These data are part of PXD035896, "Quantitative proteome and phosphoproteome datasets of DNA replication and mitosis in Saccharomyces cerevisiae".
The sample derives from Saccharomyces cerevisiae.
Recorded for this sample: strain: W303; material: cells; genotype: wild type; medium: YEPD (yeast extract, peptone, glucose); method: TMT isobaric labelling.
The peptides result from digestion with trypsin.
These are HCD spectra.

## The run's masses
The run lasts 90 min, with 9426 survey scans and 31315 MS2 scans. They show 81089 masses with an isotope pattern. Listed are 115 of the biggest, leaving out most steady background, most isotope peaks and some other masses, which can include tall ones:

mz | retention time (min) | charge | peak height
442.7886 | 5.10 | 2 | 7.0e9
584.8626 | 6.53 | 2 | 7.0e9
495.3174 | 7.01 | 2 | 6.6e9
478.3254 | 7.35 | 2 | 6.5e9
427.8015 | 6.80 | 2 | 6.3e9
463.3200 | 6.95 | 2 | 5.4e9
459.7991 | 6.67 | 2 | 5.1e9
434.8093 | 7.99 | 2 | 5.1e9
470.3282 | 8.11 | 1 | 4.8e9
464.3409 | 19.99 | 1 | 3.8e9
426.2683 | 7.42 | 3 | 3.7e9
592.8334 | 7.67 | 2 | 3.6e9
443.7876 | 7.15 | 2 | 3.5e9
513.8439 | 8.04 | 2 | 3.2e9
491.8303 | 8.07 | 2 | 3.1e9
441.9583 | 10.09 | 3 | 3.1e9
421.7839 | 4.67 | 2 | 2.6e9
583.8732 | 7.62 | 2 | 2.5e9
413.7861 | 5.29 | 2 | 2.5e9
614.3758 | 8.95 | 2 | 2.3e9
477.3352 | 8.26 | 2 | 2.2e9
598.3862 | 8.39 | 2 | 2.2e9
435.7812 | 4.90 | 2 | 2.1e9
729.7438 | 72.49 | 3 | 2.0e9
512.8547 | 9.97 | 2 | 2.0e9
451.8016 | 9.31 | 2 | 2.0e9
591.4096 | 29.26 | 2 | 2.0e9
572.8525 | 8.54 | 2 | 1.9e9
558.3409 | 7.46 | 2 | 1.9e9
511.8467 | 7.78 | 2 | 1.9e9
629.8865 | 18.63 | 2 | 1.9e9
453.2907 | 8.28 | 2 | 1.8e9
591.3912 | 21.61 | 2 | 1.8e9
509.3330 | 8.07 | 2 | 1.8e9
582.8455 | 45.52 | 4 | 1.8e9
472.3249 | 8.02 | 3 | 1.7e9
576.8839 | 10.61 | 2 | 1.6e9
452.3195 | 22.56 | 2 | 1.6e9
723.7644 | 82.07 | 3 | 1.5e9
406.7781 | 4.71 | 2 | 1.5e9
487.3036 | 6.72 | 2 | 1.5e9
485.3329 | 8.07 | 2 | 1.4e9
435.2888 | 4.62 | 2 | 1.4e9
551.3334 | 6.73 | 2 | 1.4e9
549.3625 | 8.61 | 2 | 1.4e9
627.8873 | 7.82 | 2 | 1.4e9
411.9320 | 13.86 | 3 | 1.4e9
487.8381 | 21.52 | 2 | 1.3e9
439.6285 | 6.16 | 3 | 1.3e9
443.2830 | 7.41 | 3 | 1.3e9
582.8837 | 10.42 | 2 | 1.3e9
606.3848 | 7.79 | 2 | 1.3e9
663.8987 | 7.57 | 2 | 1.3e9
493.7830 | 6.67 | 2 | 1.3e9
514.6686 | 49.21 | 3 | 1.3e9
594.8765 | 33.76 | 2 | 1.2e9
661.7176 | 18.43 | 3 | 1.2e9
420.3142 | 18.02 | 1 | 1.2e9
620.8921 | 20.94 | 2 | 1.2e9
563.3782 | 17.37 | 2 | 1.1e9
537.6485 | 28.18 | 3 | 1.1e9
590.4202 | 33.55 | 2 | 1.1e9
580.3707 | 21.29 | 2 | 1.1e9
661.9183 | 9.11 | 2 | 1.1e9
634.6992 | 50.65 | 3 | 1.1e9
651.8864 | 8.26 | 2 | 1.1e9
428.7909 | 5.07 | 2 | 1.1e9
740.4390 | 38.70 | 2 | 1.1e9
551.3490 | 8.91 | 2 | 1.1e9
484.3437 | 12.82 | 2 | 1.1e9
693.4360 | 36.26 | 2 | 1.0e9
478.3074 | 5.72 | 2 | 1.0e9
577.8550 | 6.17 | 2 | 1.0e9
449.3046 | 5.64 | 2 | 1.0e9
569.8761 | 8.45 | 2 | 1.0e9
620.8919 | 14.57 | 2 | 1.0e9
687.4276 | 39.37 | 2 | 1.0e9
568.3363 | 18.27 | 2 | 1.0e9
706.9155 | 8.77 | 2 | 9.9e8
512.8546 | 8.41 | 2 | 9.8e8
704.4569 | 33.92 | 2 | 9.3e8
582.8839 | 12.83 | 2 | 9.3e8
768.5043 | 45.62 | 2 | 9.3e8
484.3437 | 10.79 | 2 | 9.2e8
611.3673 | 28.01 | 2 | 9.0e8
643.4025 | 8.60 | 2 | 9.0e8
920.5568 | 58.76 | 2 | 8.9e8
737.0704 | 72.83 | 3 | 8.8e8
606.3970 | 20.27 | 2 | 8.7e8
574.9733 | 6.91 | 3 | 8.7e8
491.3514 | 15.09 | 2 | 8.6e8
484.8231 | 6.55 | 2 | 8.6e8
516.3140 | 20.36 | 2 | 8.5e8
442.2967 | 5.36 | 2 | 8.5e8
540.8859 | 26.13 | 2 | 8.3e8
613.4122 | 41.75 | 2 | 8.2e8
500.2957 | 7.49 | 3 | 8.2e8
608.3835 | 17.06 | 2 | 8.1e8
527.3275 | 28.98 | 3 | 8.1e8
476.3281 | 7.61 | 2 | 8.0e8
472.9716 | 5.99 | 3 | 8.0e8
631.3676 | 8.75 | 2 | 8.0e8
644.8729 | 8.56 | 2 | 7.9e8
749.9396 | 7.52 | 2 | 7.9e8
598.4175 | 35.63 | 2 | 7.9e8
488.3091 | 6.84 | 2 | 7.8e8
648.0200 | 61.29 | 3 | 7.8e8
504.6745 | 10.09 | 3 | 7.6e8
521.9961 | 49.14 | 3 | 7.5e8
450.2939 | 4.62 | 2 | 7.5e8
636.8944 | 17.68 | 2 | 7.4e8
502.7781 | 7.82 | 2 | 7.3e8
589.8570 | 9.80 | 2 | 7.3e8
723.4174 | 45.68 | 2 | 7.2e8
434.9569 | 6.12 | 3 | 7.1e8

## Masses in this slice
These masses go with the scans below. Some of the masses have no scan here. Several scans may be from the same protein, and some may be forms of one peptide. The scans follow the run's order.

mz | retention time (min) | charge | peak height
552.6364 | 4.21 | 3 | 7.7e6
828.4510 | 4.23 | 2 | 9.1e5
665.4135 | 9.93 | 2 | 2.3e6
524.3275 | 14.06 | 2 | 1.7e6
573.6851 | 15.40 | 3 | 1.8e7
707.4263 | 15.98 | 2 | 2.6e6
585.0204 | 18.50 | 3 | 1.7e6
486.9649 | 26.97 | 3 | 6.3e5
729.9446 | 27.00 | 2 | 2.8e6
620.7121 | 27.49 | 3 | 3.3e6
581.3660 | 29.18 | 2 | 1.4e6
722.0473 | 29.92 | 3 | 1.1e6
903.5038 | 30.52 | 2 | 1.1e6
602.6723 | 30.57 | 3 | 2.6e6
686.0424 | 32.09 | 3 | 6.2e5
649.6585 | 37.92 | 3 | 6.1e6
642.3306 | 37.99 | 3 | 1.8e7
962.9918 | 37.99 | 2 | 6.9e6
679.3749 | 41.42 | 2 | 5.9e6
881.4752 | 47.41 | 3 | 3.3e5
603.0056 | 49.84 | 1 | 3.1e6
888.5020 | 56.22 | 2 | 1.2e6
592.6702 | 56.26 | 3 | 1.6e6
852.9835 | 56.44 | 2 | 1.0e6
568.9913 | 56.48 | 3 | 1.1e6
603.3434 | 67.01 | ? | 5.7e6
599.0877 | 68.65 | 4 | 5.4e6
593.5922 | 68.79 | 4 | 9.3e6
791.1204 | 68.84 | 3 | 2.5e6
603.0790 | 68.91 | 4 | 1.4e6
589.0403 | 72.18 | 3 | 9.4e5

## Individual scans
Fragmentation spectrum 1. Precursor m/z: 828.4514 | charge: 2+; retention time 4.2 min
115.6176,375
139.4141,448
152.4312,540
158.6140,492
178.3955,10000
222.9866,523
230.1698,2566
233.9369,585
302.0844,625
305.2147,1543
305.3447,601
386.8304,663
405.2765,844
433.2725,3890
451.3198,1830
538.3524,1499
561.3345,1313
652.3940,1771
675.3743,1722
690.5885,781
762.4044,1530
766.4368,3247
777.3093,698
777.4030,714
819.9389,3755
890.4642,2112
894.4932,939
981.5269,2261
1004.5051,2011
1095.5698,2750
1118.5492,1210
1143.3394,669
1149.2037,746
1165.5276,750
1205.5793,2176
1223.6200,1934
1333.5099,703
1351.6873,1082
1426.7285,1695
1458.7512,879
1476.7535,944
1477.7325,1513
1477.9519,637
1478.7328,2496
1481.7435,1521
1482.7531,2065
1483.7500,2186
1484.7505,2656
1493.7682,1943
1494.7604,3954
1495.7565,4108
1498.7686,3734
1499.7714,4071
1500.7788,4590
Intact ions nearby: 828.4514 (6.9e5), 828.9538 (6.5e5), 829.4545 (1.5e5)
Proposed sequence: (tmtpro)-QQNSQNNSK(tmtpro) (99%)
Protein: Uncharacterized protein YMR074C (YMR074C, Q04773)
Fragment assignments:
* 305.2147 = tag ion
* 405.2765 = a1+
* 433.2725 = b1+
* 451.3198 = y1+
* 538.3524 = y2+
* 561.3345 = b2+
* 652.3940 = y3+
* 675.3743 = b3+
* 762.4044 = b4+
* 766.4368 = y4+
* 819.9389 = parent-NH3++
* 890.4642 = b5+
* 894.4932 = y5+
* 981.5269 = y6+
* 1004.5051 = b6+
* 1095.5698 = y7+
* 1118.5492 = b7+
* 1205.5793 = b8+
* 1223.6200 = y8+

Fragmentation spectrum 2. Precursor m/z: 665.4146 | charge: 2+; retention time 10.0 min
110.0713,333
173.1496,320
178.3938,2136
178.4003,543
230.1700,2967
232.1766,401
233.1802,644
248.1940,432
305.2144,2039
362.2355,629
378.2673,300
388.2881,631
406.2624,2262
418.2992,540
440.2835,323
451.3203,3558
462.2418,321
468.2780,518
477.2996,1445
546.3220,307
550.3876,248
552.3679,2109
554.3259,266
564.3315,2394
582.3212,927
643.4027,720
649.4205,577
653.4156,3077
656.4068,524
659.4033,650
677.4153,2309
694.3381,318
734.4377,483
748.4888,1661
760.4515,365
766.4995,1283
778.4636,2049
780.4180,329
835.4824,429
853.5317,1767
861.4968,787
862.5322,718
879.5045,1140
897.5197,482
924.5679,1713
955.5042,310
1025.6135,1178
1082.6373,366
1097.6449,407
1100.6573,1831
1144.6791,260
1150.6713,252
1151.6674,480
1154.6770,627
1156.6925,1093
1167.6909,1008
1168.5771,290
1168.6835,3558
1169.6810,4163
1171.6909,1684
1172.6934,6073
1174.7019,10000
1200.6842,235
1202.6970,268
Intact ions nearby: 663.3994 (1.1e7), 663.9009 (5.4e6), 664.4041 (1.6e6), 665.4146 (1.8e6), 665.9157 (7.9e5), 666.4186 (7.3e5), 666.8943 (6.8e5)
Proposed sequence: (tmtpro)-TASLTTK(tmtpro) (99%)
Protein: Dihydroorotate dehydrogenase (fumarate) (URA1, P28272)
Fragment assignments:
* 305.2144 = tag ion
* 378.2673 = a1+
* 406.2624 = b1+
* 451.3203 = y1+
* 477.2996 = b2+
* 546.3220 = b3-H2O+
* 552.3679 = y2+
* 564.3315 = b3+
* 649.4205 = a4+
* 653.4156 = y3+
* 656.4068 = parent-H2O++
* 659.4033 = b4-H2O+
* 677.4153 = b4+
* 748.4888 = y4-H2O+
* 760.4515 = b5-H2O+
* 766.4995 = y4+
* 778.4636 = b5+
* 853.5317 = y5+
* 861.4968 = b6-H2O+
* 879.5045 = b6+
* 924.5679 = y6+

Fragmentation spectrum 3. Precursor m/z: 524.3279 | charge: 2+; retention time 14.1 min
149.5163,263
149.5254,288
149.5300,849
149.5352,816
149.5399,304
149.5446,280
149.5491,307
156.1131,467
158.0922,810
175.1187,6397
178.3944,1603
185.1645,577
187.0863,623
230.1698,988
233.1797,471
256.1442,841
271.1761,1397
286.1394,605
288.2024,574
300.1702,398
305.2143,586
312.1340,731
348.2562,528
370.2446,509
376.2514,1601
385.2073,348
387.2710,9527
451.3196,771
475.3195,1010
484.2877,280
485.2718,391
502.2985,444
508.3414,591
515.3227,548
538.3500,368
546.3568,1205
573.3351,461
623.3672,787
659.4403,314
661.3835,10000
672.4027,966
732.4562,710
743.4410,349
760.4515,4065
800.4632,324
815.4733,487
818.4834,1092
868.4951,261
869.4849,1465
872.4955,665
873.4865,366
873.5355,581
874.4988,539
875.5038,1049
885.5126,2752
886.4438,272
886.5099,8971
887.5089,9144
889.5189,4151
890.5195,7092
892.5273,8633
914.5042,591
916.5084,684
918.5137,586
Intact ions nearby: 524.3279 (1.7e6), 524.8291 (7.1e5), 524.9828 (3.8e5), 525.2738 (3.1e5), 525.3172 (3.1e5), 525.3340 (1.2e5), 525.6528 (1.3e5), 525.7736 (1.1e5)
Proposed sequence: (tmtpro)-AVADVIR (99%)
Protein: T-complex protein 1 subunit gamma (CCT3, P39077) (or a close relative)
Fragment assignments:
* 158.0922 = y1-NH3+
* 175.1187 = y1+
* 271.1761 = y2-NH3+
* 286.1394 = internal VAD
* 288.2024 = y2+
* 305.2143 = tag ion
* 348.2562 = a1+
* 370.2446 = y3-NH3+
* 376.2514 = b1+
* 385.2073 = internal VADV
* 387.2710 = y3+
* 475.3195 = b2+
* 484.2877 = y4-H2O+
* 485.2718 = y4-NH3+
* 502.2985 = y4+
* 515.3227 = parent-H2O++
* 546.3568 = b3+
* 573.3351 = y5+
* 661.3835 = b4+
* 672.4027 = y6+
* 732.4562 = a5+
* 760.4515 = b5+
* 873.5355 = b6+

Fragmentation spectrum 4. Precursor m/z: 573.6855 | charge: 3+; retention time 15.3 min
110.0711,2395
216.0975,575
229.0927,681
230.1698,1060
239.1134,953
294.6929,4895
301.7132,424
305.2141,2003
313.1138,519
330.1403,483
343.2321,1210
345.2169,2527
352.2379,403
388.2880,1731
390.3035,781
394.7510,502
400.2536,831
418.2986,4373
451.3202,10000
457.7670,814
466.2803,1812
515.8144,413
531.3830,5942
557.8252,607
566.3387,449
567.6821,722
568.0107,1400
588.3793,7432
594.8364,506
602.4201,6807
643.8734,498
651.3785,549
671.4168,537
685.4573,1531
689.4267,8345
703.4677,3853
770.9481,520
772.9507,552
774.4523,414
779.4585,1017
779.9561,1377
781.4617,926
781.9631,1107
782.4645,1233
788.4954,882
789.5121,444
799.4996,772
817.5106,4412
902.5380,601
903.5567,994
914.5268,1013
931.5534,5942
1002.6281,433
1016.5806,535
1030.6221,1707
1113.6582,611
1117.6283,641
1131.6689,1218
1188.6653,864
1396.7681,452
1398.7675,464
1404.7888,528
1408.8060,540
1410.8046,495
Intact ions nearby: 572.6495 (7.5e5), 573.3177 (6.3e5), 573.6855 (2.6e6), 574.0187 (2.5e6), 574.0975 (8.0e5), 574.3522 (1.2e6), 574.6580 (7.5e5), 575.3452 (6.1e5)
Proposed sequence: (tmtpro)-LIATNNVTHK(tmtpro) (99%)
Protein: Uncharacterized protein YMR074C (YMR074C, Q04773)
Fragment assignments:
* 110.0711 = H immonium
* 216.0975 = internal TN
* 229.0927 = internal NN
* 239.1134 = internal TH
* 294.6929 = y2++
* 305.2141 = tag ion
* 330.1403 = internal TNN
* 345.2169 = y3++
* 390.3035 = a1+
* 394.7510 = y4++
* 418.2986 = b1+
* 451.3202 = y1+
* 531.3830 = b2+
* 567.6821 = parent-H2O+++
* 568.0107 = parent-NH3+++
* 588.3793 = y2+
* 594.8364 = y8++
* 602.4201 = b3+
* 651.3785 = y9++
* 671.4168 = y3-H2O+
* 685.4573 = b4-H2O+
* 689.4267 = y3+
* 703.4677 = b4+
* 788.4954 = y4+
* 789.5121 = a5+
* 799.4996 = b5-H2O+
* 817.5106 = b5+
* 902.5380 = y5+
* 903.5567 = a6+
* 914.5268 = b6-NH3+
* 931.5534 = b6+
* 1002.6281 = a7+
* 1016.5806 = y6+
* 1030.6221 = b7+
* 1113.6582 = b8-H2O+
* 1117.6283 = y7+
* 1131.6689 = b8+
* 1188.6653 = y8+

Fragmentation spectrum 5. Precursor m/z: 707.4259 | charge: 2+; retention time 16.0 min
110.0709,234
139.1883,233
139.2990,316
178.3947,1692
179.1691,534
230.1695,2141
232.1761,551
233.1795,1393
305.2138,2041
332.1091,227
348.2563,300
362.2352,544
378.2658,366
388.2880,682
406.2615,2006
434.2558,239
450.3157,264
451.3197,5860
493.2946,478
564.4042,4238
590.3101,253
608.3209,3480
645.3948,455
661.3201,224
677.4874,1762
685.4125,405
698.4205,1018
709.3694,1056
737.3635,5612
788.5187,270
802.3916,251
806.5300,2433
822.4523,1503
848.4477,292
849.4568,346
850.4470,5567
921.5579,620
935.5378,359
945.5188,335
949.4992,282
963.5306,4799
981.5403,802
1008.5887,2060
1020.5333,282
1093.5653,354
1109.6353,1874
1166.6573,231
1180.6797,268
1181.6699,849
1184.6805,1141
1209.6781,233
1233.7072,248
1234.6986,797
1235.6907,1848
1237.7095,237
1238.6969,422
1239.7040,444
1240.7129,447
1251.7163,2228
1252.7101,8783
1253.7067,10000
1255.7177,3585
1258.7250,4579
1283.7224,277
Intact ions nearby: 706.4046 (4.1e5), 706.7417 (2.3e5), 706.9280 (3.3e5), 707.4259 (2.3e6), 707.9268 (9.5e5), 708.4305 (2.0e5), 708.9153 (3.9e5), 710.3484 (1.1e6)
Proposed sequence: (tmtpro)-TSDEILK(tmtpro) (95%)
Protein: Hsp70/Hsp90 co-chaperone CNS1 (CNS1, P33313) (or a close relative)
Fragment assignments:
* 305.2138 = tag ion
* 332.1091 = internal SDE
* 378.2658 = a1+
* 406.2615 = b1+
* 451.3197 = y1+
* 493.2946 = b2+
* 564.4042 = y2+
* 590.3101 = b3-H2O+
* 608.3209 = b3+
* 677.4874 = y3+
* 698.4205 = parent-H2O++
* 709.3694 = a4+
* 737.3635 = b4+
* 788.5187 = y4-H2O+
* 806.5300 = y4+
* 822.4523 = a5+
* 850.4470 = b5+
* 921.5579 = y5+
* 935.5378 = a6+
* 945.5188 = b6-H2O+
* 963.5306 = b6+
* 1008.5887 = y6+

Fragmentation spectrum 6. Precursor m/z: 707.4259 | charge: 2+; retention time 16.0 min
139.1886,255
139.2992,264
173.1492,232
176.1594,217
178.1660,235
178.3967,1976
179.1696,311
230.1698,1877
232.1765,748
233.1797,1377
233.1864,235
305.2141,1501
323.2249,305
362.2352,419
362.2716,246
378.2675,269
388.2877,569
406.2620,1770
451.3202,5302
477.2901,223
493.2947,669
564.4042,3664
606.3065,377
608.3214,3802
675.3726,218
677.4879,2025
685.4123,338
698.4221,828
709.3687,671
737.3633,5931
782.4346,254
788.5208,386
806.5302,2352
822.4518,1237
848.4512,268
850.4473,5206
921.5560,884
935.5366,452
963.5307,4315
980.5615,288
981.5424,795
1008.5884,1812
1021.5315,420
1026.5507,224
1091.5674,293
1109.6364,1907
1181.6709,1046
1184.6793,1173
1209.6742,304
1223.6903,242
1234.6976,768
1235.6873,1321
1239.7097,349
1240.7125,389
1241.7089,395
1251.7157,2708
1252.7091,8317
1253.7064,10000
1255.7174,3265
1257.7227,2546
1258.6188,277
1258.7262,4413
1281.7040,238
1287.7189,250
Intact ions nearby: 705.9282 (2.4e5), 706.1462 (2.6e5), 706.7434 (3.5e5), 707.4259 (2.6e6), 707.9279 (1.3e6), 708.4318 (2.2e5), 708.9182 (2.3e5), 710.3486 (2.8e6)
Same precursor as scan 5 and at about the same time. Shared peaks include scan 5's b5+, b6+, y1+, y2+, y3+, y4+, y5+ and y6+.
Proposed sequence: (tmtpro)-TSDEILK(tmtpro) (95%)
Protein: Hsp70/Hsp90 co-chaperone CNS1 (CNS1, P33313) (or a close relative)
Fragment assignments:
* 305.2141 = tag ion
* 378.2675 = a1+
* 406.2620 = b1+
* 451.3202 = y1+
* 493.2947 = b2+
* 564.4042 = y2+
* 608.3214 = b3+
* 677.4879 = y3+
* 698.4221 = parent-H2O++
* 709.3687 = a4+
* 737.3633 = b4+
* 788.5208 = y4-H2O+
* 806.5302 = y4+
* 822.4518 = a5+
* 850.4473 = b5+
* 921.5560 = y5+
* 935.5366 = a6+
* 963.5307 = b6+
* 1008.5884 = y6+

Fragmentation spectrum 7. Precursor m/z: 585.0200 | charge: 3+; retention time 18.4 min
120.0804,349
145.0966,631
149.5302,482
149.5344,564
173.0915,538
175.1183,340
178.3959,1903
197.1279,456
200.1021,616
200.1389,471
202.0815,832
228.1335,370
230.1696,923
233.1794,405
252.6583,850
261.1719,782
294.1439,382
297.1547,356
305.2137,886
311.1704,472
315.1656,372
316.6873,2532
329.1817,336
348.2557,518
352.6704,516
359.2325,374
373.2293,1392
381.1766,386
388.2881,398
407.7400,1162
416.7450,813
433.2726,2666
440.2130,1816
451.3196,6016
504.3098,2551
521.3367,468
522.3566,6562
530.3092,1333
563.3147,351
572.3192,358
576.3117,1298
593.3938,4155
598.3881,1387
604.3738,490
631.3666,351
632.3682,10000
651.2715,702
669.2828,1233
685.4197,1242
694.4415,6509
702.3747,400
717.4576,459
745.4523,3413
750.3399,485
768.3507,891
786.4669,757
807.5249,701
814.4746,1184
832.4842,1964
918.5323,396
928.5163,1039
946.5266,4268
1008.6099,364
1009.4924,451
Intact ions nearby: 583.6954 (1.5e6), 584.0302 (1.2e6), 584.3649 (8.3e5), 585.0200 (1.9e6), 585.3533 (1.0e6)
Proposed sequence: (tmtpro)-QAQISNITAAK(tmtpro) (99%)
Protein: T-complex protein 1 subunit gamma (CCT3, P39077)
Fragment assignments:
* 145.0966 = internal TA-CO
* 173.0915 = internal TA
* 200.1021 = internal AQ
* 200.1389 = internal NI-CO
* 202.0815 = internal SN
* 228.1335 = internal NI
* 297.1547 = internal ISN-H2O
* 305.2137 = tag ion
* 311.1704 = internal QIS-H2O
* 315.1656 = internal ISN
* 329.1817 = internal QIS
* 433.2726 = b1+
* 451.3196 = y1+
* 504.3098 = b2+
* 522.3566 = y2+
* 593.3938 = y3+
* 604.3738 = a3+
* 632.3682 = b3+
* 694.4415 = y4+
* 717.4576 = a4+
* 745.4523 = b4+
* 807.5249 = y5+
* 814.4746 = b5-H2O+
* 832.4842 = b5+
* 918.5323 = a6+
* 928.5163 = b6-H2O+
* 946.5266 = b6+

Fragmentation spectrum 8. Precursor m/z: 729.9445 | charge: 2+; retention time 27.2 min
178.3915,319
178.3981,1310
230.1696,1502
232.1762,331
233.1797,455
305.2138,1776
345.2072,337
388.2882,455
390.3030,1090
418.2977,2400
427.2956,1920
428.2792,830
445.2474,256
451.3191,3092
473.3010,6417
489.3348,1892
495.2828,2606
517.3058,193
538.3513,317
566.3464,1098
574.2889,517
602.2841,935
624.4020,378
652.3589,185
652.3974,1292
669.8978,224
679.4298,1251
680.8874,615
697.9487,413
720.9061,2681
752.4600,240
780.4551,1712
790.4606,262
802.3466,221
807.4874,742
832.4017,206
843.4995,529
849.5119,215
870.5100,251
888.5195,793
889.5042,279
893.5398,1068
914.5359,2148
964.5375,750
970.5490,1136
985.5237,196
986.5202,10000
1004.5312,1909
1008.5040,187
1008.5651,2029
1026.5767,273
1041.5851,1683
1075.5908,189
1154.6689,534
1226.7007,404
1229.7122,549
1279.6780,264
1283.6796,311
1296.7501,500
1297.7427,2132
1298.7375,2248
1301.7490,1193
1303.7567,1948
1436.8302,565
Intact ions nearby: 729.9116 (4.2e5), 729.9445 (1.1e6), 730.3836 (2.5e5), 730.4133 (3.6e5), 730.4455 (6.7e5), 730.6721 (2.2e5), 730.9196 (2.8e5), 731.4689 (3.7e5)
Proposed sequence: (tmtpro)-LAYQLDK(tmtpro) (99%)
Protein: U3 small nucleolar ribonucleoprotein protein LCP5 (LCP5, P40079)
Fragment assignments:
* 305.2138 = tag ion
* 390.3030 = a1+
* 418.2977 = b1+
* 451.3191 = y1+
* 489.3348 = b2+
* 566.3464 = y2+
* 624.4020 = a3+
* 652.3974 = b3+
* 679.4298 = y3+
* 752.4600 = a4+
* 780.4551 = b4+
* 790.4606 = y4-NH3+
* 807.4874 = y4+
* 893.5398 = b5+
* 970.5490 = y5+
* 1008.5651 = b6+
* 1041.5851 = y6+

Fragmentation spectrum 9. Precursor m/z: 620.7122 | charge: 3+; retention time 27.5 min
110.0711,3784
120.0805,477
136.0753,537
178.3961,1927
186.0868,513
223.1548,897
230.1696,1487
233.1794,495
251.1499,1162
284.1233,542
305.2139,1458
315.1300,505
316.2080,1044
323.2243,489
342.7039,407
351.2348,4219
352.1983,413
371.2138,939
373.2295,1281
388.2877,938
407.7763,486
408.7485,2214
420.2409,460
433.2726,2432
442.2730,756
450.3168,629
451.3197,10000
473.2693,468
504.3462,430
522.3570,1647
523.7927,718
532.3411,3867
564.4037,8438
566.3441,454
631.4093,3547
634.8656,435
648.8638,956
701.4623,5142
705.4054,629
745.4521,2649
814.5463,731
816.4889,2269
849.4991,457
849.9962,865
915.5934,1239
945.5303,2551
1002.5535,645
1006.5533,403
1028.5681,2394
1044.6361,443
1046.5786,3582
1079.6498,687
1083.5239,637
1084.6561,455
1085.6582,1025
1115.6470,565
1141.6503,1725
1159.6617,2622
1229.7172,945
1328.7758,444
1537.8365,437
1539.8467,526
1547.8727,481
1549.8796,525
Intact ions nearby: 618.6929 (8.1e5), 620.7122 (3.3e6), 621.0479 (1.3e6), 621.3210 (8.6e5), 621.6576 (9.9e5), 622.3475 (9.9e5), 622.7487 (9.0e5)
Proposed sequence: (tmtpro)-QVVNAETLHLK(tmtpro) (99%)
Protein: Probable GTPase-activating protein GYL1 (GYL1, Q04322)
Fragment assignments:
* 110.0711 = H immonium
* 186.0868 = internal NA
* 223.1548 = internal LH-CO
* 251.1499 = internal LH
* 305.2139 = tag ion
* 315.1300 = internal NAE
* 351.2348 = y3++
* 352.1983 = internal TLH
* 407.7763 = y4++
* 433.2726 = b1+
* 451.3197 = y1+
* 504.3462 = a2+
* 532.3411 = b2+
* 564.4037 = y2+
* 631.4093 = b3+
* 648.8638 = b9++
* 701.4623 = y3+
* 705.4054 = b10++
* 745.4521 = b4+
* 814.5463 = y4+
* 816.4889 = b5+
* 915.5934 = y5+
* 945.5303 = b6+
* 1028.5681 = b7-H2O+
* 1044.6361 = y6+
* 1046.5786 = b7+
* 1141.6503 = b8-H2O+
* 1159.6617 = b8+
* 1229.7172 = y8+
* 1328.7758 = y9+

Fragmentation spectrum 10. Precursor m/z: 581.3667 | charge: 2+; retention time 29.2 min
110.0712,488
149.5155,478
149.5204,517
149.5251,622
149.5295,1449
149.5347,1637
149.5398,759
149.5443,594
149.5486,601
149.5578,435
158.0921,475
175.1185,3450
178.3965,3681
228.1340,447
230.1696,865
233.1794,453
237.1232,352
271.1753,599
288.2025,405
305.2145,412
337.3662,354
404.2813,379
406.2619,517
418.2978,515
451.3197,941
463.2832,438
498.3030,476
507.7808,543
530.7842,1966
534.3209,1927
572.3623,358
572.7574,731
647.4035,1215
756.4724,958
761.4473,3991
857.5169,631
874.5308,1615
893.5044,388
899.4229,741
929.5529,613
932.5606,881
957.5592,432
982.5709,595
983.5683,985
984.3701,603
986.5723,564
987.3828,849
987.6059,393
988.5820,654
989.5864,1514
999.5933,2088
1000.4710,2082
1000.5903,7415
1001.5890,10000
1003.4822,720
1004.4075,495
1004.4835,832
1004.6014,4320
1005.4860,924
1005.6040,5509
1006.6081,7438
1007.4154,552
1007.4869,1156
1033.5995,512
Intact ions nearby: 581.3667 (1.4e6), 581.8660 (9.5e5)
Proposed sequence: (tmtpro)-TGALNLLR (95%)
Protein: Succinate dehydrogenase assembly factor 4, mitochondrial (SDH8, P38345)
Fragment assignments:
* 158.0921 = y1-NH3+
* 175.1185 = y1+
* 271.1753 = y2-NH3+
* 288.2025 = y2+
* 305.2145 = tag ion
* 406.2619 = b1+
* 463.2832 = b2+
* 498.3030 = y4-NH3+
* 534.3209 = b3+
* 572.3623 = parent-H2O++
* 647.4035 = b4+
* 756.4724 = y7+
* 761.4473 = b5+
* 874.5308 = b6+
* 987.6059 = b7+

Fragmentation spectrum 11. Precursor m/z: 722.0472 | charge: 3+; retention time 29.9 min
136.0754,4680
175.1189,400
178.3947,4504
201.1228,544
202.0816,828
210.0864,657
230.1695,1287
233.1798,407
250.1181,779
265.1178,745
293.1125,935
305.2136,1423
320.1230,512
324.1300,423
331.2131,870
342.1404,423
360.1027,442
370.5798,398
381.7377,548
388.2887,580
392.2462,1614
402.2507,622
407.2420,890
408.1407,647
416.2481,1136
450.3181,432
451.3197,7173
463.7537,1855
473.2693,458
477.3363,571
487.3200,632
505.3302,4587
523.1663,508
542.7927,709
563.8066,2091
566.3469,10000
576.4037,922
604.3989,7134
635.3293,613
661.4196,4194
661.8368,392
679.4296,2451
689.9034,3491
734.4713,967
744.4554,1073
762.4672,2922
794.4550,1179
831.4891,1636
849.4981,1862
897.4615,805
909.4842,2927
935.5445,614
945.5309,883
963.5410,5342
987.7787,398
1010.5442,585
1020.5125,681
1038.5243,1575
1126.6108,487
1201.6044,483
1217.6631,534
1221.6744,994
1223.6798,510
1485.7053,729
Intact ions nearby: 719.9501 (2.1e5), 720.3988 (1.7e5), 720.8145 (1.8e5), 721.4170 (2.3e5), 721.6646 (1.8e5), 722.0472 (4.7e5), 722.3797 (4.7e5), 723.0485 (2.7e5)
Proposed sequence: (tmtpro)-SLVGTSNYEDDLDK(tmtpro) (99%)
Protein: Vacuolar protein sorting-associated protein 20 (VPS20, Q04272)
Fragment assignments:
* 136.0754 = Y immonium
* 202.0816 = internal SN
* 265.1178 = internal YE-CO
* 293.1125 = internal YE
* 305.2136 = tag ion
* 331.2131 = y3-H2O++
* 360.1027 = internal EDD
* 392.2462 = b1+
* 408.1407 = internal YED
* 451.3197 = y1+
* 477.3363 = a2+
* 487.3200 = b2-H2O+
* 505.3302 = b2+
* 523.1663 = internal YEDD
* 566.3469 = y2+
* 576.4037 = a3+
* 604.3989 = b3+
* 661.4196 = b4+
* 679.4296 = y3+
* 734.4713 = a5+
* 744.4554 = b5-H2O+
* 762.4672 = b5+
* 794.4550 = y4+
* 831.4891 = b6-H2O+
* 849.4981 = b6+
* 909.4842 = y5+
* 935.5445 = a7+
* 945.5309 = b7-H2O+
* 963.5410 = b7+
* 1020.5125 = y6-H2O+
* 1038.5243 = y6+
* 1126.6108 = b8+
* 1485.7053 = b11+

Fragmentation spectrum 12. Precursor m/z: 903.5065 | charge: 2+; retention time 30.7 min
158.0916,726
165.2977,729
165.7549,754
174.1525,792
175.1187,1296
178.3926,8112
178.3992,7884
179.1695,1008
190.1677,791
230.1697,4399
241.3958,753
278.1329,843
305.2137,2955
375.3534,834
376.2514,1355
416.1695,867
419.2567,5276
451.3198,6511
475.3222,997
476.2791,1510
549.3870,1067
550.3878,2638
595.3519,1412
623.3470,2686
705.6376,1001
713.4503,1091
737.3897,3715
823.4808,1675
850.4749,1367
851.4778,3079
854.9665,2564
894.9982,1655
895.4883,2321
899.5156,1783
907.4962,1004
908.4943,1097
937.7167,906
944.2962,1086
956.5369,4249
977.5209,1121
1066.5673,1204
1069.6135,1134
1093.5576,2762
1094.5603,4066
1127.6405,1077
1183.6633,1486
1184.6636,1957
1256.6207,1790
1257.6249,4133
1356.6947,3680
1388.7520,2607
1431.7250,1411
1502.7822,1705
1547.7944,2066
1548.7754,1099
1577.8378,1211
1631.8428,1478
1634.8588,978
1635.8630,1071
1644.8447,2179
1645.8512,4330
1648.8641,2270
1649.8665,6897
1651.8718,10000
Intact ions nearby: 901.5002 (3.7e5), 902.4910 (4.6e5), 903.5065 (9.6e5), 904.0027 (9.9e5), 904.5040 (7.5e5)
Proposed sequence: (tmtpro)-NGFGGIGGEYVK(tmtpro) (99%)
Protein: Dihydroorotate dehydrogenase (fumarate) (URA1, P28272)
Fragment assignments:
* 305.2137 = tag ion
* 419.2567 = b1+
* 451.3198 = y1+
* 476.2791 = b2+
* 550.3878 = y2+
* 595.3519 = a3+
* 623.3470 = b3+
* 713.4503 = y3+
* 737.3897 = b5+
* 850.4749 = b6+
* 894.9982 = parent-NH3++
* 899.5156 = y5+
* 907.4962 = b7+
* 908.4943 = b7+ isotope
* 956.5369 = y6+
* 1069.6135 = y7+
* 1093.5576 = b9+
* 1183.6633 = y9+
* 1184.6636 = y9+ isotope
* 1256.6207 = b10+

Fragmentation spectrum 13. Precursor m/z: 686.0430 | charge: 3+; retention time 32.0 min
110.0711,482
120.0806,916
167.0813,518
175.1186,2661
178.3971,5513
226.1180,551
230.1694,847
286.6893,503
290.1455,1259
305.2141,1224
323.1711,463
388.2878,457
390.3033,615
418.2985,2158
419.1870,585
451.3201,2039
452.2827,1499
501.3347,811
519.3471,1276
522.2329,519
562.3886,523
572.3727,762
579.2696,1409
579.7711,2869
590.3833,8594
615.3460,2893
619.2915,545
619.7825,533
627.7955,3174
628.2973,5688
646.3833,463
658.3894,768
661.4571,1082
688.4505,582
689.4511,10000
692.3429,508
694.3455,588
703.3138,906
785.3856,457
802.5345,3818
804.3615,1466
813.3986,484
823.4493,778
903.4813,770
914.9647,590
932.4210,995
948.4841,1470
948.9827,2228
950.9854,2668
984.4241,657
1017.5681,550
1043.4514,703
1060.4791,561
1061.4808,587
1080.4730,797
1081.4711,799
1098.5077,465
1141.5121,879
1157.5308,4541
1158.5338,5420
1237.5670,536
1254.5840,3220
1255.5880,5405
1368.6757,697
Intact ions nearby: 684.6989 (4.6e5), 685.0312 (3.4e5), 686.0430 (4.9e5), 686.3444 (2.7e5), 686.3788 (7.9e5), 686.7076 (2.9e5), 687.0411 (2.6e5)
Proposed sequence: (tmtpro)-ITAVLPPQQTHFEDR (99%)
Protein: U3 small nucleolar ribonucleoprotein protein LCP5 (LCP5, P40079)
Fragment assignments:
* 110.0711 = H immonium
* 120.0806 = F immonium
* 175.1186 = y1+
* 226.1180 = internal PQ
* 290.1455 = y2+
* 305.2141 = tag ion
* 323.1711 = internal PPQ
* 390.3033 = a1+
* 418.2985 = b1+
* 419.1870 = y3+
* 501.3347 = b2-H2O+
* 519.3471 = b2+
* 522.2329 = y8-NH3++
* 562.3886 = a3+
* 572.3727 = b3-H2O+
* 579.2696 = y9++
* 590.3833 = b3+
* 627.7955 = y10++
* 661.4571 = a4+
* 689.4511 = b4+
* 703.3138 = y5+
* 802.5345 = b5+
* 804.3615 = y6+
* 932.4210 = y7+
* 1043.4514 = y8-NH3+
* 1060.4791 = y8+
* 1061.4808 = y8+ isotope
* 1157.5308 = y9+
* 1158.5338 = y9+ isotope
* 1237.5670 = y10-NH3+
* 1254.5840 = y10+

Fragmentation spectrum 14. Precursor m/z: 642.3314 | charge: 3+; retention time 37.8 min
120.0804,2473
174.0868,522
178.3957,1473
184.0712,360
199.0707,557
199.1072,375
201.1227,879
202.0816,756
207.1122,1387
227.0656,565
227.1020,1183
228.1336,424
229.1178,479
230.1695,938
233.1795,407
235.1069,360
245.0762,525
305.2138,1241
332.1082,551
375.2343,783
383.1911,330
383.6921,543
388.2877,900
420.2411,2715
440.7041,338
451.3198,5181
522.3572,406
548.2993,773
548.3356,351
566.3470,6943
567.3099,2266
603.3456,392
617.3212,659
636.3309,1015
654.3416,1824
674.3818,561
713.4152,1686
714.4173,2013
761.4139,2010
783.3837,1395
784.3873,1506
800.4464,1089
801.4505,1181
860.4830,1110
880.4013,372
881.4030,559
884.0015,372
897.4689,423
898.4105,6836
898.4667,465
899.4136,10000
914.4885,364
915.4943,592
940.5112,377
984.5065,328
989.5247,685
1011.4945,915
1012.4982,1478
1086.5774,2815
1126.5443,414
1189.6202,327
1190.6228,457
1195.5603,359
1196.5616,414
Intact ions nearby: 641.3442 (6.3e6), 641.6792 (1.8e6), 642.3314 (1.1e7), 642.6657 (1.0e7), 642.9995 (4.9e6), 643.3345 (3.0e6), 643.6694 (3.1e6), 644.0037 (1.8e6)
Proposed sequence: (tmtpro)-DFSEDLNSFDK(tmtpro) (99%)
Protein: Uncharacterized protein YMR074C (YMR074C, Q04773)
Fragment assignments:
* 120.0804 = F immonium
* 174.0868 = internal NS-CO
* 184.0712 = internal NS-H2O
* 201.1227 = internal DL-CO
* 202.0816 = internal NS
* 207.1122 = internal FS-CO
* 227.0656 = internal ED-H2O
* 228.1336 = internal LN
* 229.1178 = internal DL
* 235.1069 = internal FS
* 245.0762 = internal ED
* 305.2138 = tag ion
* 332.1082 = internal SED
* 420.2411 = b1+
* 451.3198 = y1+
* 548.3356 = y2-H2O+
* 566.3470 = y2+
* 567.3099 = b2+
* 636.3309 = y8++
* 654.3416 = b3+
* 713.4152 = y3+
* 783.3837 = b4+
* 800.4464 = y4+
* 880.4013 = b5-H2O+
* 897.4689 = y5-NH3+
* 898.4105 = b5+
* 898.4667 = y5-NH3+ isotope
* 914.4885 = y5+
* 1011.4945 = b6+

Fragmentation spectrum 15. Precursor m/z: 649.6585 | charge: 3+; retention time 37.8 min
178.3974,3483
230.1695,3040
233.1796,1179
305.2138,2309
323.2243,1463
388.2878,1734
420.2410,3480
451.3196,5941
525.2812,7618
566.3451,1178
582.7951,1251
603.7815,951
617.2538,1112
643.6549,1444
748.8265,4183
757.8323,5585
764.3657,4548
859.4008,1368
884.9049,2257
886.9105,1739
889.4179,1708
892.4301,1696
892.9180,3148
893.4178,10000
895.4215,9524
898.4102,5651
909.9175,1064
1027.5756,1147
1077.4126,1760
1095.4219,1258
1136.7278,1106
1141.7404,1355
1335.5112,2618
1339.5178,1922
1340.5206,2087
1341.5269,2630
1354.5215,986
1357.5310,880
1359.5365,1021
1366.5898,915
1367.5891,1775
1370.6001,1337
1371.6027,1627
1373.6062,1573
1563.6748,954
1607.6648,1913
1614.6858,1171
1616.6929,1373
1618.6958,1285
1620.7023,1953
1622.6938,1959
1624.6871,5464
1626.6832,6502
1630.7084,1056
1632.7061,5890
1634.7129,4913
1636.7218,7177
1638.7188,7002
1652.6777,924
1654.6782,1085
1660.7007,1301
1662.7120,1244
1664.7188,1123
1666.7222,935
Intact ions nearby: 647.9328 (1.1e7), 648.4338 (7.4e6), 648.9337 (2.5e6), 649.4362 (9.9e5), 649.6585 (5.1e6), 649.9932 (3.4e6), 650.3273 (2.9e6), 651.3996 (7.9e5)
Proposed sequence: (tmtpro)-DFSEDLNSFDK(tmtpro), carrying a sodium ion in place of a proton (+21.982 Da) at an undetermined site (30%)
Protein: Uncharacterized protein YMR074C (YMR074C, Q04773), if the peptide is right
Fragment assignments:
* 305.2138 = tag ion
* 420.2410 = b1+
* 451.3196 = y1+
* 566.3451 = y2+
* 582.7951 = y7++
* 643.6549 = parent-H2O+++
* 764.3657 = y10++
* 1027.5756 = y6+

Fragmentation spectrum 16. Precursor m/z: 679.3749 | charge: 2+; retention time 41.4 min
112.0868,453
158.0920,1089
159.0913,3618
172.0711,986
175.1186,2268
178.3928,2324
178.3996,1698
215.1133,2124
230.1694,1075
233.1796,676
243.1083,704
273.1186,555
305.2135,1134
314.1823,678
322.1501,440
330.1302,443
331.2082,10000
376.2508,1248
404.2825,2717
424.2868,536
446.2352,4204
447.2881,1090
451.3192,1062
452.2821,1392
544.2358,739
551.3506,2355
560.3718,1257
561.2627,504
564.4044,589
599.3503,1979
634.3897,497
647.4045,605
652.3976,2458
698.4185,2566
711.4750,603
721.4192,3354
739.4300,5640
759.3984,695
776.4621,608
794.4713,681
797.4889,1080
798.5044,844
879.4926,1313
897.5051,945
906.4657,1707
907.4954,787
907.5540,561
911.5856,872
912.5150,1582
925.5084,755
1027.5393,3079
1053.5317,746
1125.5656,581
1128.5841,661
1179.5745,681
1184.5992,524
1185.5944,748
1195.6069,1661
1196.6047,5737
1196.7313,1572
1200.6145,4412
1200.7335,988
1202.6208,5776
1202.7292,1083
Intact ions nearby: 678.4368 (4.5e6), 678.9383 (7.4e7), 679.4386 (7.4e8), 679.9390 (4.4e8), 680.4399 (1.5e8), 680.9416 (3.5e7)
Proposed sequence: (tmtpro)-FFVVDDVGR (99%)
Protein: 5'-AMP-activated protein kinase subunit gamma (SNF4, P12904)
Fragment assignments:
* 112.0868 = R-NH3 immonium
* 158.0920 = y1-NH3+
* 175.1186 = y1+
* 215.1133 = y2-NH3+
* 305.2135 = tag ion
* 314.1823 = y3-NH3+
* 330.1302 = internal VDD
* 331.2082 = y3+
* 424.2868 = a1+
* 446.2352 = y4+
* 452.2821 = b1+
* 544.2358 = y5-NH3+
* 561.2627 = y5+
* 599.3503 = b2+
* 698.4185 = b3+
* 759.3984 = y7+
* 797.4889 = b4+
* 906.4657 = y8+
* 912.5150 = b5+
* 1027.5393 = b6+

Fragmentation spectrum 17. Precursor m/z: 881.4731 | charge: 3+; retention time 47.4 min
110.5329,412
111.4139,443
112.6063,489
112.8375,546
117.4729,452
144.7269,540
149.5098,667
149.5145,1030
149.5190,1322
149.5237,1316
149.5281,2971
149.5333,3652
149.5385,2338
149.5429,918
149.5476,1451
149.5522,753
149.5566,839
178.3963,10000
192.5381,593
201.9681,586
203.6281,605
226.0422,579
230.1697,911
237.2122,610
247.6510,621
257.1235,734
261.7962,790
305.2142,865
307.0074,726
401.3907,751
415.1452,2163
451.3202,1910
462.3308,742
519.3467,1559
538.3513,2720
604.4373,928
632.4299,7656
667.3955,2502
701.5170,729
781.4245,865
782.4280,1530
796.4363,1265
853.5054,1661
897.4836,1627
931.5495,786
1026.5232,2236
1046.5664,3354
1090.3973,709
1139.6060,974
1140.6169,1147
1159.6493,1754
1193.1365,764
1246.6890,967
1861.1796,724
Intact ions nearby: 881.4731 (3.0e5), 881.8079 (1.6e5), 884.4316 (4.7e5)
Proposed sequence: (tmtpro)-TILPSDDLSQQLETEESK(tmtpro) picked at isotope +1 (99%)
Protein: Probable GTPase-activating protein GYL1 (GYL1, Q04322)
Fragment assignments:
* 305.2142 = tag ion
* 415.1452 = internal PSDD
* 451.3202 = y1+
* 519.3467 = b2+
* 538.3513 = y2+
* 604.4373 = a3+
* 632.4299 = b3+
* 667.3955 = y3+
* 796.4363 = y4+
* 897.4836 = y5+
* 931.5495 = b6+
* 1026.5232 = y6+
* 1046.5664 = b7+
* 1139.6060 = y7+
* 1140.6169 = y7+ isotope
* 1159.6493 = b8+
* 1246.6890 = b9+

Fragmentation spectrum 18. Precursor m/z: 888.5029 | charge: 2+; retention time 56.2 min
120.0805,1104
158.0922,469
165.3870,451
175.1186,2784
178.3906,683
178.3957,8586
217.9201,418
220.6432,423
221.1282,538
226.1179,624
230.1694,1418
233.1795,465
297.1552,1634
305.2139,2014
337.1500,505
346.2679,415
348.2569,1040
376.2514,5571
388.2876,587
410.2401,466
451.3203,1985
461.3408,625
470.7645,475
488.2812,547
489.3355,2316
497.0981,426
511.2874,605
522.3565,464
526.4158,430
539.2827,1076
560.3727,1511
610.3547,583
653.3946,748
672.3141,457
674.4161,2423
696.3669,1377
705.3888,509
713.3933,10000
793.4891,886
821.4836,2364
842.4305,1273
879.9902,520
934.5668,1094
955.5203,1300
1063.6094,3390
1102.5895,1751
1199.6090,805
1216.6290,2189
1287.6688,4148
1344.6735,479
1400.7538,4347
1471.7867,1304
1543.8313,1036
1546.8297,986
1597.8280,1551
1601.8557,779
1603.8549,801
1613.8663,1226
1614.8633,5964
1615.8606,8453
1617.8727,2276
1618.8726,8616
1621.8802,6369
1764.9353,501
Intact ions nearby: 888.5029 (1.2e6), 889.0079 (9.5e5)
Proposed sequence: (tmtpro)-AIANFLEPQALER (99%)
Protein: Uncharacterized protein YMR074C (YMR074C, Q04773)
Fragment assignments:
* 120.0805 = F immonium
* 158.0922 = y1-NH3+
* 175.1186 = y1+
* 226.1179 = internal PQ
* 297.1552 = internal PQA
* 305.2139 = tag ion
* 348.2569 = a1+
* 376.2514 = b1+
* 410.2401 = internal PQAL
* 461.3408 = a2+
* 488.2812 = y4+
* 489.3355 = b2+
* 539.2827 = internal PQALE
* 560.3727 = b3+
* 674.4161 = b4+
* 696.3669 = y6-NH3+
* 713.3933 = y6+
* 793.4891 = a5+
* 821.4836 = b5+
* 842.4305 = y7+
* 879.9902 = parent-NH3++
* 934.5668 = b6+
* 955.5203 = y8+
* 1063.6094 = b7+
* 1102.5895 = y9+
* 1199.6090 = y10-NH3+
* 1216.6290 = y10+
* 1287.6688 = y11+
* 1400.7538 = y12+

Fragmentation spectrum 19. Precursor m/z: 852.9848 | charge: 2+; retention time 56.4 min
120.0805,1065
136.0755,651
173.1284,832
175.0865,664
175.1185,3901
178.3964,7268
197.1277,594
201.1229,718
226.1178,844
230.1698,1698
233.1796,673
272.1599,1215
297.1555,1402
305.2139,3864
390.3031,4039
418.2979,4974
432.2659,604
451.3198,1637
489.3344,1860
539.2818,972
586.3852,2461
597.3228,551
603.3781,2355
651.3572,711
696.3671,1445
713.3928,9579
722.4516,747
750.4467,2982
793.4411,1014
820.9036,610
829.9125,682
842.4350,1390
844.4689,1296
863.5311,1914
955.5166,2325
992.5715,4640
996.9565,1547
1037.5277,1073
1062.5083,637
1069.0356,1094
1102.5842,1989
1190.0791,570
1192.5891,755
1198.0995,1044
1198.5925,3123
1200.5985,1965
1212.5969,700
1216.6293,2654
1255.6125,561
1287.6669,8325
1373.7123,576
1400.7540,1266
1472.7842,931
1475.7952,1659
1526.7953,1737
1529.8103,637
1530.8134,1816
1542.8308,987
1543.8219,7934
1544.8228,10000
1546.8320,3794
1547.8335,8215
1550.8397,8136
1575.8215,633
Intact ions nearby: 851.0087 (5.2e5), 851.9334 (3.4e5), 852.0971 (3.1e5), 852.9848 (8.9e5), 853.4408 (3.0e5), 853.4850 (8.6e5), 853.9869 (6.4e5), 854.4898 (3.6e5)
Compared with scan 18, this peptide measures about 71.04 Da lighter. Recurring here: scan 18's y1+, y6+, y7+, y8+, y9+, y10+ and y11+. Shifted by that mass: that scan's b2+ to 418.2979 (b1+ here), b3+ to 489.3344 (b2+ here), b4+ to 603.3781 (b3+ here), b5+ to 750.4467 (b4+ here), b6+ to 863.5311 (b5+ here).
Proposed sequence: (tmtpro)-IANFLEPQALER (99%)
Protein: Uncharacterized protein YMR074C (YMR074C, Q04773)
Fragment assignments:
* 120.0805 = F immonium
* 175.1185 = y1+
* 297.1555 = internal PQA
* 305.2139 = tag ion
* 390.3031 = a1+
* 418.2979 = b1+
* 489.3344 = b2+
* 539.2818 = internal PQALE
* 603.3781 = b3+
* 696.3671 = y6-NH3+
* 713.3928 = y6+
* 722.4516 = a4+
* 750.4467 = b4+
* 842.4350 = y7+
* 844.4689 = parent-NH3++
* 863.5311 = b5+
* 955.5166 = y8+
* 992.5715 = b6+
* 1102.5842 = y9+
* 1216.6293 = y10+
* 1287.6669 = y11+

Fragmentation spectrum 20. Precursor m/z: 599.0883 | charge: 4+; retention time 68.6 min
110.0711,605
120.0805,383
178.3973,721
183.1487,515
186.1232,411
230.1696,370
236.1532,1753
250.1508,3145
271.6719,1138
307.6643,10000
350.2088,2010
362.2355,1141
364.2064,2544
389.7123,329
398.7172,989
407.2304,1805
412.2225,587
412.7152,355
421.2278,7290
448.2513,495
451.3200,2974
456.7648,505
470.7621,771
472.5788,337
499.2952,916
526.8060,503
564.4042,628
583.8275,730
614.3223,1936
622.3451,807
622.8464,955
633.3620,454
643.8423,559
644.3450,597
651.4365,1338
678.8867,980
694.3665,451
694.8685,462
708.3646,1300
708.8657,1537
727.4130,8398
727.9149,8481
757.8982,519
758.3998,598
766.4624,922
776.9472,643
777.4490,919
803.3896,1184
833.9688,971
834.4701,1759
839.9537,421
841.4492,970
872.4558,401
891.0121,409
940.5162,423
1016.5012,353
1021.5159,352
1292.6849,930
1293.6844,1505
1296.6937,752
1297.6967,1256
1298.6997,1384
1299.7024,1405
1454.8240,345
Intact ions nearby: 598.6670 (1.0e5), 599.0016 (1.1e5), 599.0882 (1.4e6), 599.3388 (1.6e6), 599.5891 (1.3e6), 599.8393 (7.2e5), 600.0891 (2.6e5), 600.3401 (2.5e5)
Proposed sequence: (tmtpro)-GHDLNVPLNEVIDSLK(tmtpro) with a sodium ion in place of a proton (+21.982 Da) (unlocalised) (90%)
Protein: Myosin light chain 2 (MLC2, Q06580)
Fragment assignments:
* 110.0711 = H immonium
* 250.1508 = b2++
* 307.6643 = b3++
* 362.2355 = b1+
* 364.2064 = b4++
* 412.2225 = b5-H2O++
* 412.7152 = b5-NH3++
* 421.2278 = b5++
* 451.3200 = y1+
* 470.7621 = b6++
* 499.2952 = b2+
* 564.4042 = y2+
* 614.3223 = b3+
* 622.3451 = y8++
* 622.8464 = y8++ isotope
* 651.4365 = y3+
* 678.8867 = y9++
* 708.3646 = b10++
* 708.8657 = b10++ isotope
* 757.8982 = b11++
* 758.3998 = b11++ isotope
* 766.4624 = y4+
* 776.9472 = y11++
* 777.4490 = y11++ isotope
* 833.9688 = y12++
* 834.4701 = y12++ isotope
* 841.4492 = b5+
* 940.5162 = b6+

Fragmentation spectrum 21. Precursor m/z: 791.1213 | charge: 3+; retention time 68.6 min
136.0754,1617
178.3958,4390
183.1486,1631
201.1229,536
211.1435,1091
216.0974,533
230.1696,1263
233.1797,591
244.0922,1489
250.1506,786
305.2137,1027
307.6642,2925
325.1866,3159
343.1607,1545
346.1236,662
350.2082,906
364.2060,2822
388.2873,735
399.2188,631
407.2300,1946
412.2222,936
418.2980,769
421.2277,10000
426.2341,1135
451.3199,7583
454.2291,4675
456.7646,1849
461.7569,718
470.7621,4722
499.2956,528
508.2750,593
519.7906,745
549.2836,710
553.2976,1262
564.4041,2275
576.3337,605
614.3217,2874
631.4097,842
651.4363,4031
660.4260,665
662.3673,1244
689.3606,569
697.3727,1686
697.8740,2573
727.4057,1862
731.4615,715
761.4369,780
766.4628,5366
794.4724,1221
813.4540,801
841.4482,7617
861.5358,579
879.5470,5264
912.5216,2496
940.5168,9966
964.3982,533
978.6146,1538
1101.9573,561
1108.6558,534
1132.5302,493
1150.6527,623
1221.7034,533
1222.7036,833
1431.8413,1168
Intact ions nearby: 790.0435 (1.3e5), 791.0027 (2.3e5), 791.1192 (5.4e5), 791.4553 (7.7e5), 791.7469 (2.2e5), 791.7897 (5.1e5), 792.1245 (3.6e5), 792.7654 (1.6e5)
Against scan 20, the neutral mass is about 21.98 Da lighter. The peaks in common include that scan's b5+, b5++, b6+, b6++, y1+, y2+, y3+ and y4+. Shifted by that mass, divided by the ion's charge: scan 20's b10++ to 697.3727.
Proposed sequence: (tmtpro)-GHDLNVPLNEVIDSLK(tmtpro) (99%)
Protein: Myosin light chain 2 (MLC2, Q06580)
Fragment assignments:
* 183.1486 = internal PL-CO
* 201.1229 = internal SL
* 211.1435 = internal PL
* 216.0974 = internal NE-CO
* 244.0922 = internal NE
* 250.1506 = b2++
* 305.2137 = tag ion
* 307.6642 = b3++
* 325.1866 = internal PLN
* 343.1607 = internal DLN
* 364.2060 = b4++
* 412.2222 = b5-H2O++
* 421.2277 = b5++
* 451.3199 = y1+
* 454.2291 = internal PLNE
* 461.7569 = b6-H2O++
* 470.7621 = b6++
* 499.2956 = b2+
* 553.2976 = internal PLNEV
* 564.4041 = y2+
* 614.3217 = b3+
* 651.4363 = y3+
* 697.3727 = b10++
* 697.8740 = b10++ isotope
* 727.4057 = b4+
* 766.4628 = y4+
* 813.4540 = a5+
* 841.4482 = b5+
* 861.5358 = y5-H2O+
* 879.5470 = y5+
* 912.5216 = a6+
* 940.5168 = b6+
* 978.6146 = y6+
* 1150.6527 = b8+
* 1221.7034 = y8+
* 1431.8413 = y10+

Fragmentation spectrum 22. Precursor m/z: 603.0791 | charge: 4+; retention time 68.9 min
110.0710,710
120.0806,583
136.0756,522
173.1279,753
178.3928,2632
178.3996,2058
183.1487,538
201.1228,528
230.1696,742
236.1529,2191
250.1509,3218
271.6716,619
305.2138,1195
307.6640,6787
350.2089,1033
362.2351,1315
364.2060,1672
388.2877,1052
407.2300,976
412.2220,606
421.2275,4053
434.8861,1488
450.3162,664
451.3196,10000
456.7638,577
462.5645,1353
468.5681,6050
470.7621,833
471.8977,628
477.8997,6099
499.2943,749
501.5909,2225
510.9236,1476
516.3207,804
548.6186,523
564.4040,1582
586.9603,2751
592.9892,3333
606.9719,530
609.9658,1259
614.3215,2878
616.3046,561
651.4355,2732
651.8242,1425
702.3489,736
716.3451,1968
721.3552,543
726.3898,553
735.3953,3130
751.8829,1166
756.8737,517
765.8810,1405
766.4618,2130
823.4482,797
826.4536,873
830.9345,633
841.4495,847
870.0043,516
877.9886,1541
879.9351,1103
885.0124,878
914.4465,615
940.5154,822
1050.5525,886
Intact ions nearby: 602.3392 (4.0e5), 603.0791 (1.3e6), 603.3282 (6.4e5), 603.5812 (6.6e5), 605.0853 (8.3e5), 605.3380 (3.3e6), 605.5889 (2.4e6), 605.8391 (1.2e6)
Against scan 21, this peptide measures about 37.95 Da heavier. The peaks in common include scan 21's b5+, b5++, b6+, b6++, y1+, y2+, y3+ and y4+. Shifted by that mass, divided by the ion's charge: scan 21's b10++ to 716.3451.
Proposed sequence: (tmtpro)-GHDLNVPLNEVIDSLK(tmtpro) with a calcium ion in place of two protons (+37.947 Da); the site is not settled (90%)
Protein: Myosin light chain 2 (MLC2, Q06580)
Fragment assignments:
* 110.0710 = H immonium
* 173.1279 = internal SL-CO
* 201.1228 = internal SL
* 250.1509 = b2++
* 305.2138 = tag ion
* 307.6640 = b3++
* 362.2351 = b1+
* 364.2060 = b4++
* 412.2220 = b5-H2O++
* 421.2275 = b5++
* 451.3196 = y1+
* 470.7621 = b6++
* 499.2943 = b2+
* 564.4040 = y2+
* 614.3215 = b3+
* 651.4355 = y3+
* 716.3451 = b10++
* 726.3898 = y10-H2O++
* 735.3953 = y10++
* 756.8737 = b11-H2O++
* 765.8810 = b11++
* 766.4618 = y4+
* 841.4495 = b5+
* 879.9351 = b13++
* 914.4465 = b14-H2O++
* 940.5154 = b6+

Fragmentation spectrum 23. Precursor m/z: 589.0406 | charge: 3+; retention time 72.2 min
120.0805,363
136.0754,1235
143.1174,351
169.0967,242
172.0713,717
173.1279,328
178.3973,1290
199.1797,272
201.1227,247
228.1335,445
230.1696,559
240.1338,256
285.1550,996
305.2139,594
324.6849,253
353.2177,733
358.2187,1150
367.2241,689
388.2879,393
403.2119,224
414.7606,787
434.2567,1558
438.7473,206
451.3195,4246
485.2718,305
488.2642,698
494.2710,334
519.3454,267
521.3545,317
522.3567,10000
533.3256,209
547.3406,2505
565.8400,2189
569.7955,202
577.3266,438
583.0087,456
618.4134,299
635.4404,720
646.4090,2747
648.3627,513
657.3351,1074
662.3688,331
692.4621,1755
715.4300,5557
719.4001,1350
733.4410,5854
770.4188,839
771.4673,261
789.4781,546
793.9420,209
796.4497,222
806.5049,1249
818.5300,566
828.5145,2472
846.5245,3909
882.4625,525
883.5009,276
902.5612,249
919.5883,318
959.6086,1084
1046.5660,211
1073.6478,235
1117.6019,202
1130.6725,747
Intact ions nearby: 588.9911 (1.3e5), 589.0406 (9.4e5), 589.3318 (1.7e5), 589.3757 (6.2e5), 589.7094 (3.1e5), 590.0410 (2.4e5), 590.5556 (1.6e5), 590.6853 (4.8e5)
Proposed sequence: (tmtpro)-EIVSILNGIAK(tmtpro) (99%)
Protein: Uncharacterized protein YMR074C (YMR074C, Q04773)
Fragment assignments:
* 172.0713 = internal NG
* 173.1279 = internal SI-CO
* 201.1227 = internal SI
* 228.1335 = internal LN
* 285.1550 = internal LNG
* 305.2139 = tag ion
* 434.2567 = b1+
* 451.3195 = y1+
* 519.3454 = a2+
* 522.3567 = y2+
* 547.3406 = b2+
* 618.4134 = a3+
* 635.4404 = y3+
* 646.4090 = b3+
* 692.4621 = y4+
* 715.4300 = b4-H2O+
* 733.4410 = b4+
* 789.4781 = y5-NH3+
* 806.5049 = y5+
* 818.5300 = a5+
* 828.5145 = b5-H2O+
* 846.5245 = b5+
* 902.5612 = y6-NH3+
* 919.5883 = y6+
* 959.6086 = b6+
* 1073.6478 = b7+
* 1130.6725 = b8+

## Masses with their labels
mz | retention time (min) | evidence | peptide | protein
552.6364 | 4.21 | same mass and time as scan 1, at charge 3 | (tmtpro)-QQNSQNNSK(tmtpro) | YMR074C
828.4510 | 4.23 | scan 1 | (tmtpro)-QQNSQNNSK(tmtpro) | YMR074C
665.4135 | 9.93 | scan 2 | (tmtpro)-TASLTTK(tmtpro) | URA1
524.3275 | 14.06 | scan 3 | (tmtpro)-AVADVIR | CCT3 (or a close relative)
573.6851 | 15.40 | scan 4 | (tmtpro)-LIATNNVTHK(tmtpro) | YMR074C
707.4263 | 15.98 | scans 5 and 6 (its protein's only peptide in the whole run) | (tmtpro)-TSDEILK(tmtpro) | CNS1 (or a close relative) (rests on one peptide)
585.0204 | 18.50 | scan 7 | (tmtpro)-QAQISNITAAK(tmtpro) | CCT3
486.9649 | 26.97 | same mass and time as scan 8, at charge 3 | (tmtpro)-LAYQLDK(tmtpro) | LCP5
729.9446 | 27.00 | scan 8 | (tmtpro)-LAYQLDK(tmtpro) | LCP5
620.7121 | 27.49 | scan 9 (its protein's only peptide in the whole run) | (tmtpro)-QVVNAETLHLK(tmtpro) | GYL1 (rests on one peptide)
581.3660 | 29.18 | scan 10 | (tmtpro)-TGALNLLR | SDH8
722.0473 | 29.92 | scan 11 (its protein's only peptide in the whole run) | (tmtpro)-SLVGTSNYEDDLDK(tmtpro) | VPS20 (rests on one peptide)
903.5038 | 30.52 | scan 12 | (tmtpro)-NGFGGIGGEYVK(tmtpro) | URA1
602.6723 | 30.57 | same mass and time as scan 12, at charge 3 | (tmtpro)-NGFGGIGGEYVK(tmtpro) | URA1
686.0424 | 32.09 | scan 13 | (tmtpro)-ITAVLPPQQTHFEDR | LCP5
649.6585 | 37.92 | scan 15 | (tmtpro)-DFSEDLNSFDK(tmtpro) with a sodium ion in place of a proton (+21.982 Da); the site is not settled (only a guess) | YMR074C, if the peptide is right
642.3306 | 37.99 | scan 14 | (tmtpro)-DFSEDLNSFDK(tmtpro) | YMR074C
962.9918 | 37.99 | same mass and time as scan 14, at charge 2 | (tmtpro)-DFSEDLNSFDK(tmtpro) | YMR074C
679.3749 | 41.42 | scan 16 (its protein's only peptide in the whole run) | (tmtpro)-FFVVDDVGR | SNF4 (rests on one peptide)
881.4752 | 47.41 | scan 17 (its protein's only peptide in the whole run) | (tmtpro)-TILPSDDLSQQLETEESK(tmtpro) picked at isotope +1 | GYL1 (rests on one peptide)
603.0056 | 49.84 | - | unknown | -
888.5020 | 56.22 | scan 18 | (tmtpro)-AIANFLEPQALER | YMR074C
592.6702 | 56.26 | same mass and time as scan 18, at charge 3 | (tmtpro)-AIANFLEPQALER | YMR074C
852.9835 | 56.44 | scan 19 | (tmtpro)-IANFLEPQALER | YMR074C
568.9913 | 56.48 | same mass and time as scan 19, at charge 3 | (tmtpro)-IANFLEPQALER | YMR074C
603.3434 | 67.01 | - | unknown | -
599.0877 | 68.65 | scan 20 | (tmtpro)-GHDLNVPLNEVIDSLK(tmtpro), carrying a sodium ion in place of a proton (+21.982 Da) at an undetermined site | MLC2
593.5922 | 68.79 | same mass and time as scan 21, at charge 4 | (tmtpro)-GHDLNVPLNEVIDSLK(tmtpro) | MLC2
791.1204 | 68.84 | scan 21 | (tmtpro)-GHDLNVPLNEVIDSLK(tmtpro) | MLC2
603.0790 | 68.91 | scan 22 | (tmtpro)-GHDLNVPLNEVIDSLK(tmtpro) with a calcium ion in place of two protons (+37.947 Da) (unlocalised) | MLC2
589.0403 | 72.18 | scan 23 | (tmtpro)-EIVSILNGIAK(tmtpro) | YMR074C

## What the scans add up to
- Scans 1, 4, 14, 18, 19 and 23: 6 peptides of Uncharacterized protein YMR074C (YMR074C, Q04773). These scans cover residues 45-57, 79-88, 93-112 and 119-129 of its 145 residues. Scan 15 may belong here too.
- Scans 2 and 12: 2 peptides of Dihydroorotate dehydrogenase (fumarate) (URA1, P28272). These scans cover residues 2-8 and 217-228 of its 314 residues.
- Scans 3 and 7: 2 peptides of T-complex protein 1 subunit gamma (CCT3, P39077). These scans cover residues 19-36 of its 534 residues. 1 of the peptides could also come from a close relative.
- Scans 8 and 13: 2 peptides of U3 small nucleolar ribonucleoprotein protein LCP5 (LCP5, P40079). These scans cover residues 117-123 and 213-227 of its 357 residues.
- Scans 9 and 17: 2 peptides of Probable GTPase-activating protein GYL1 (GYL1, Q04322). These scans cover residues 97-114 and 168-178 of its 720 residues.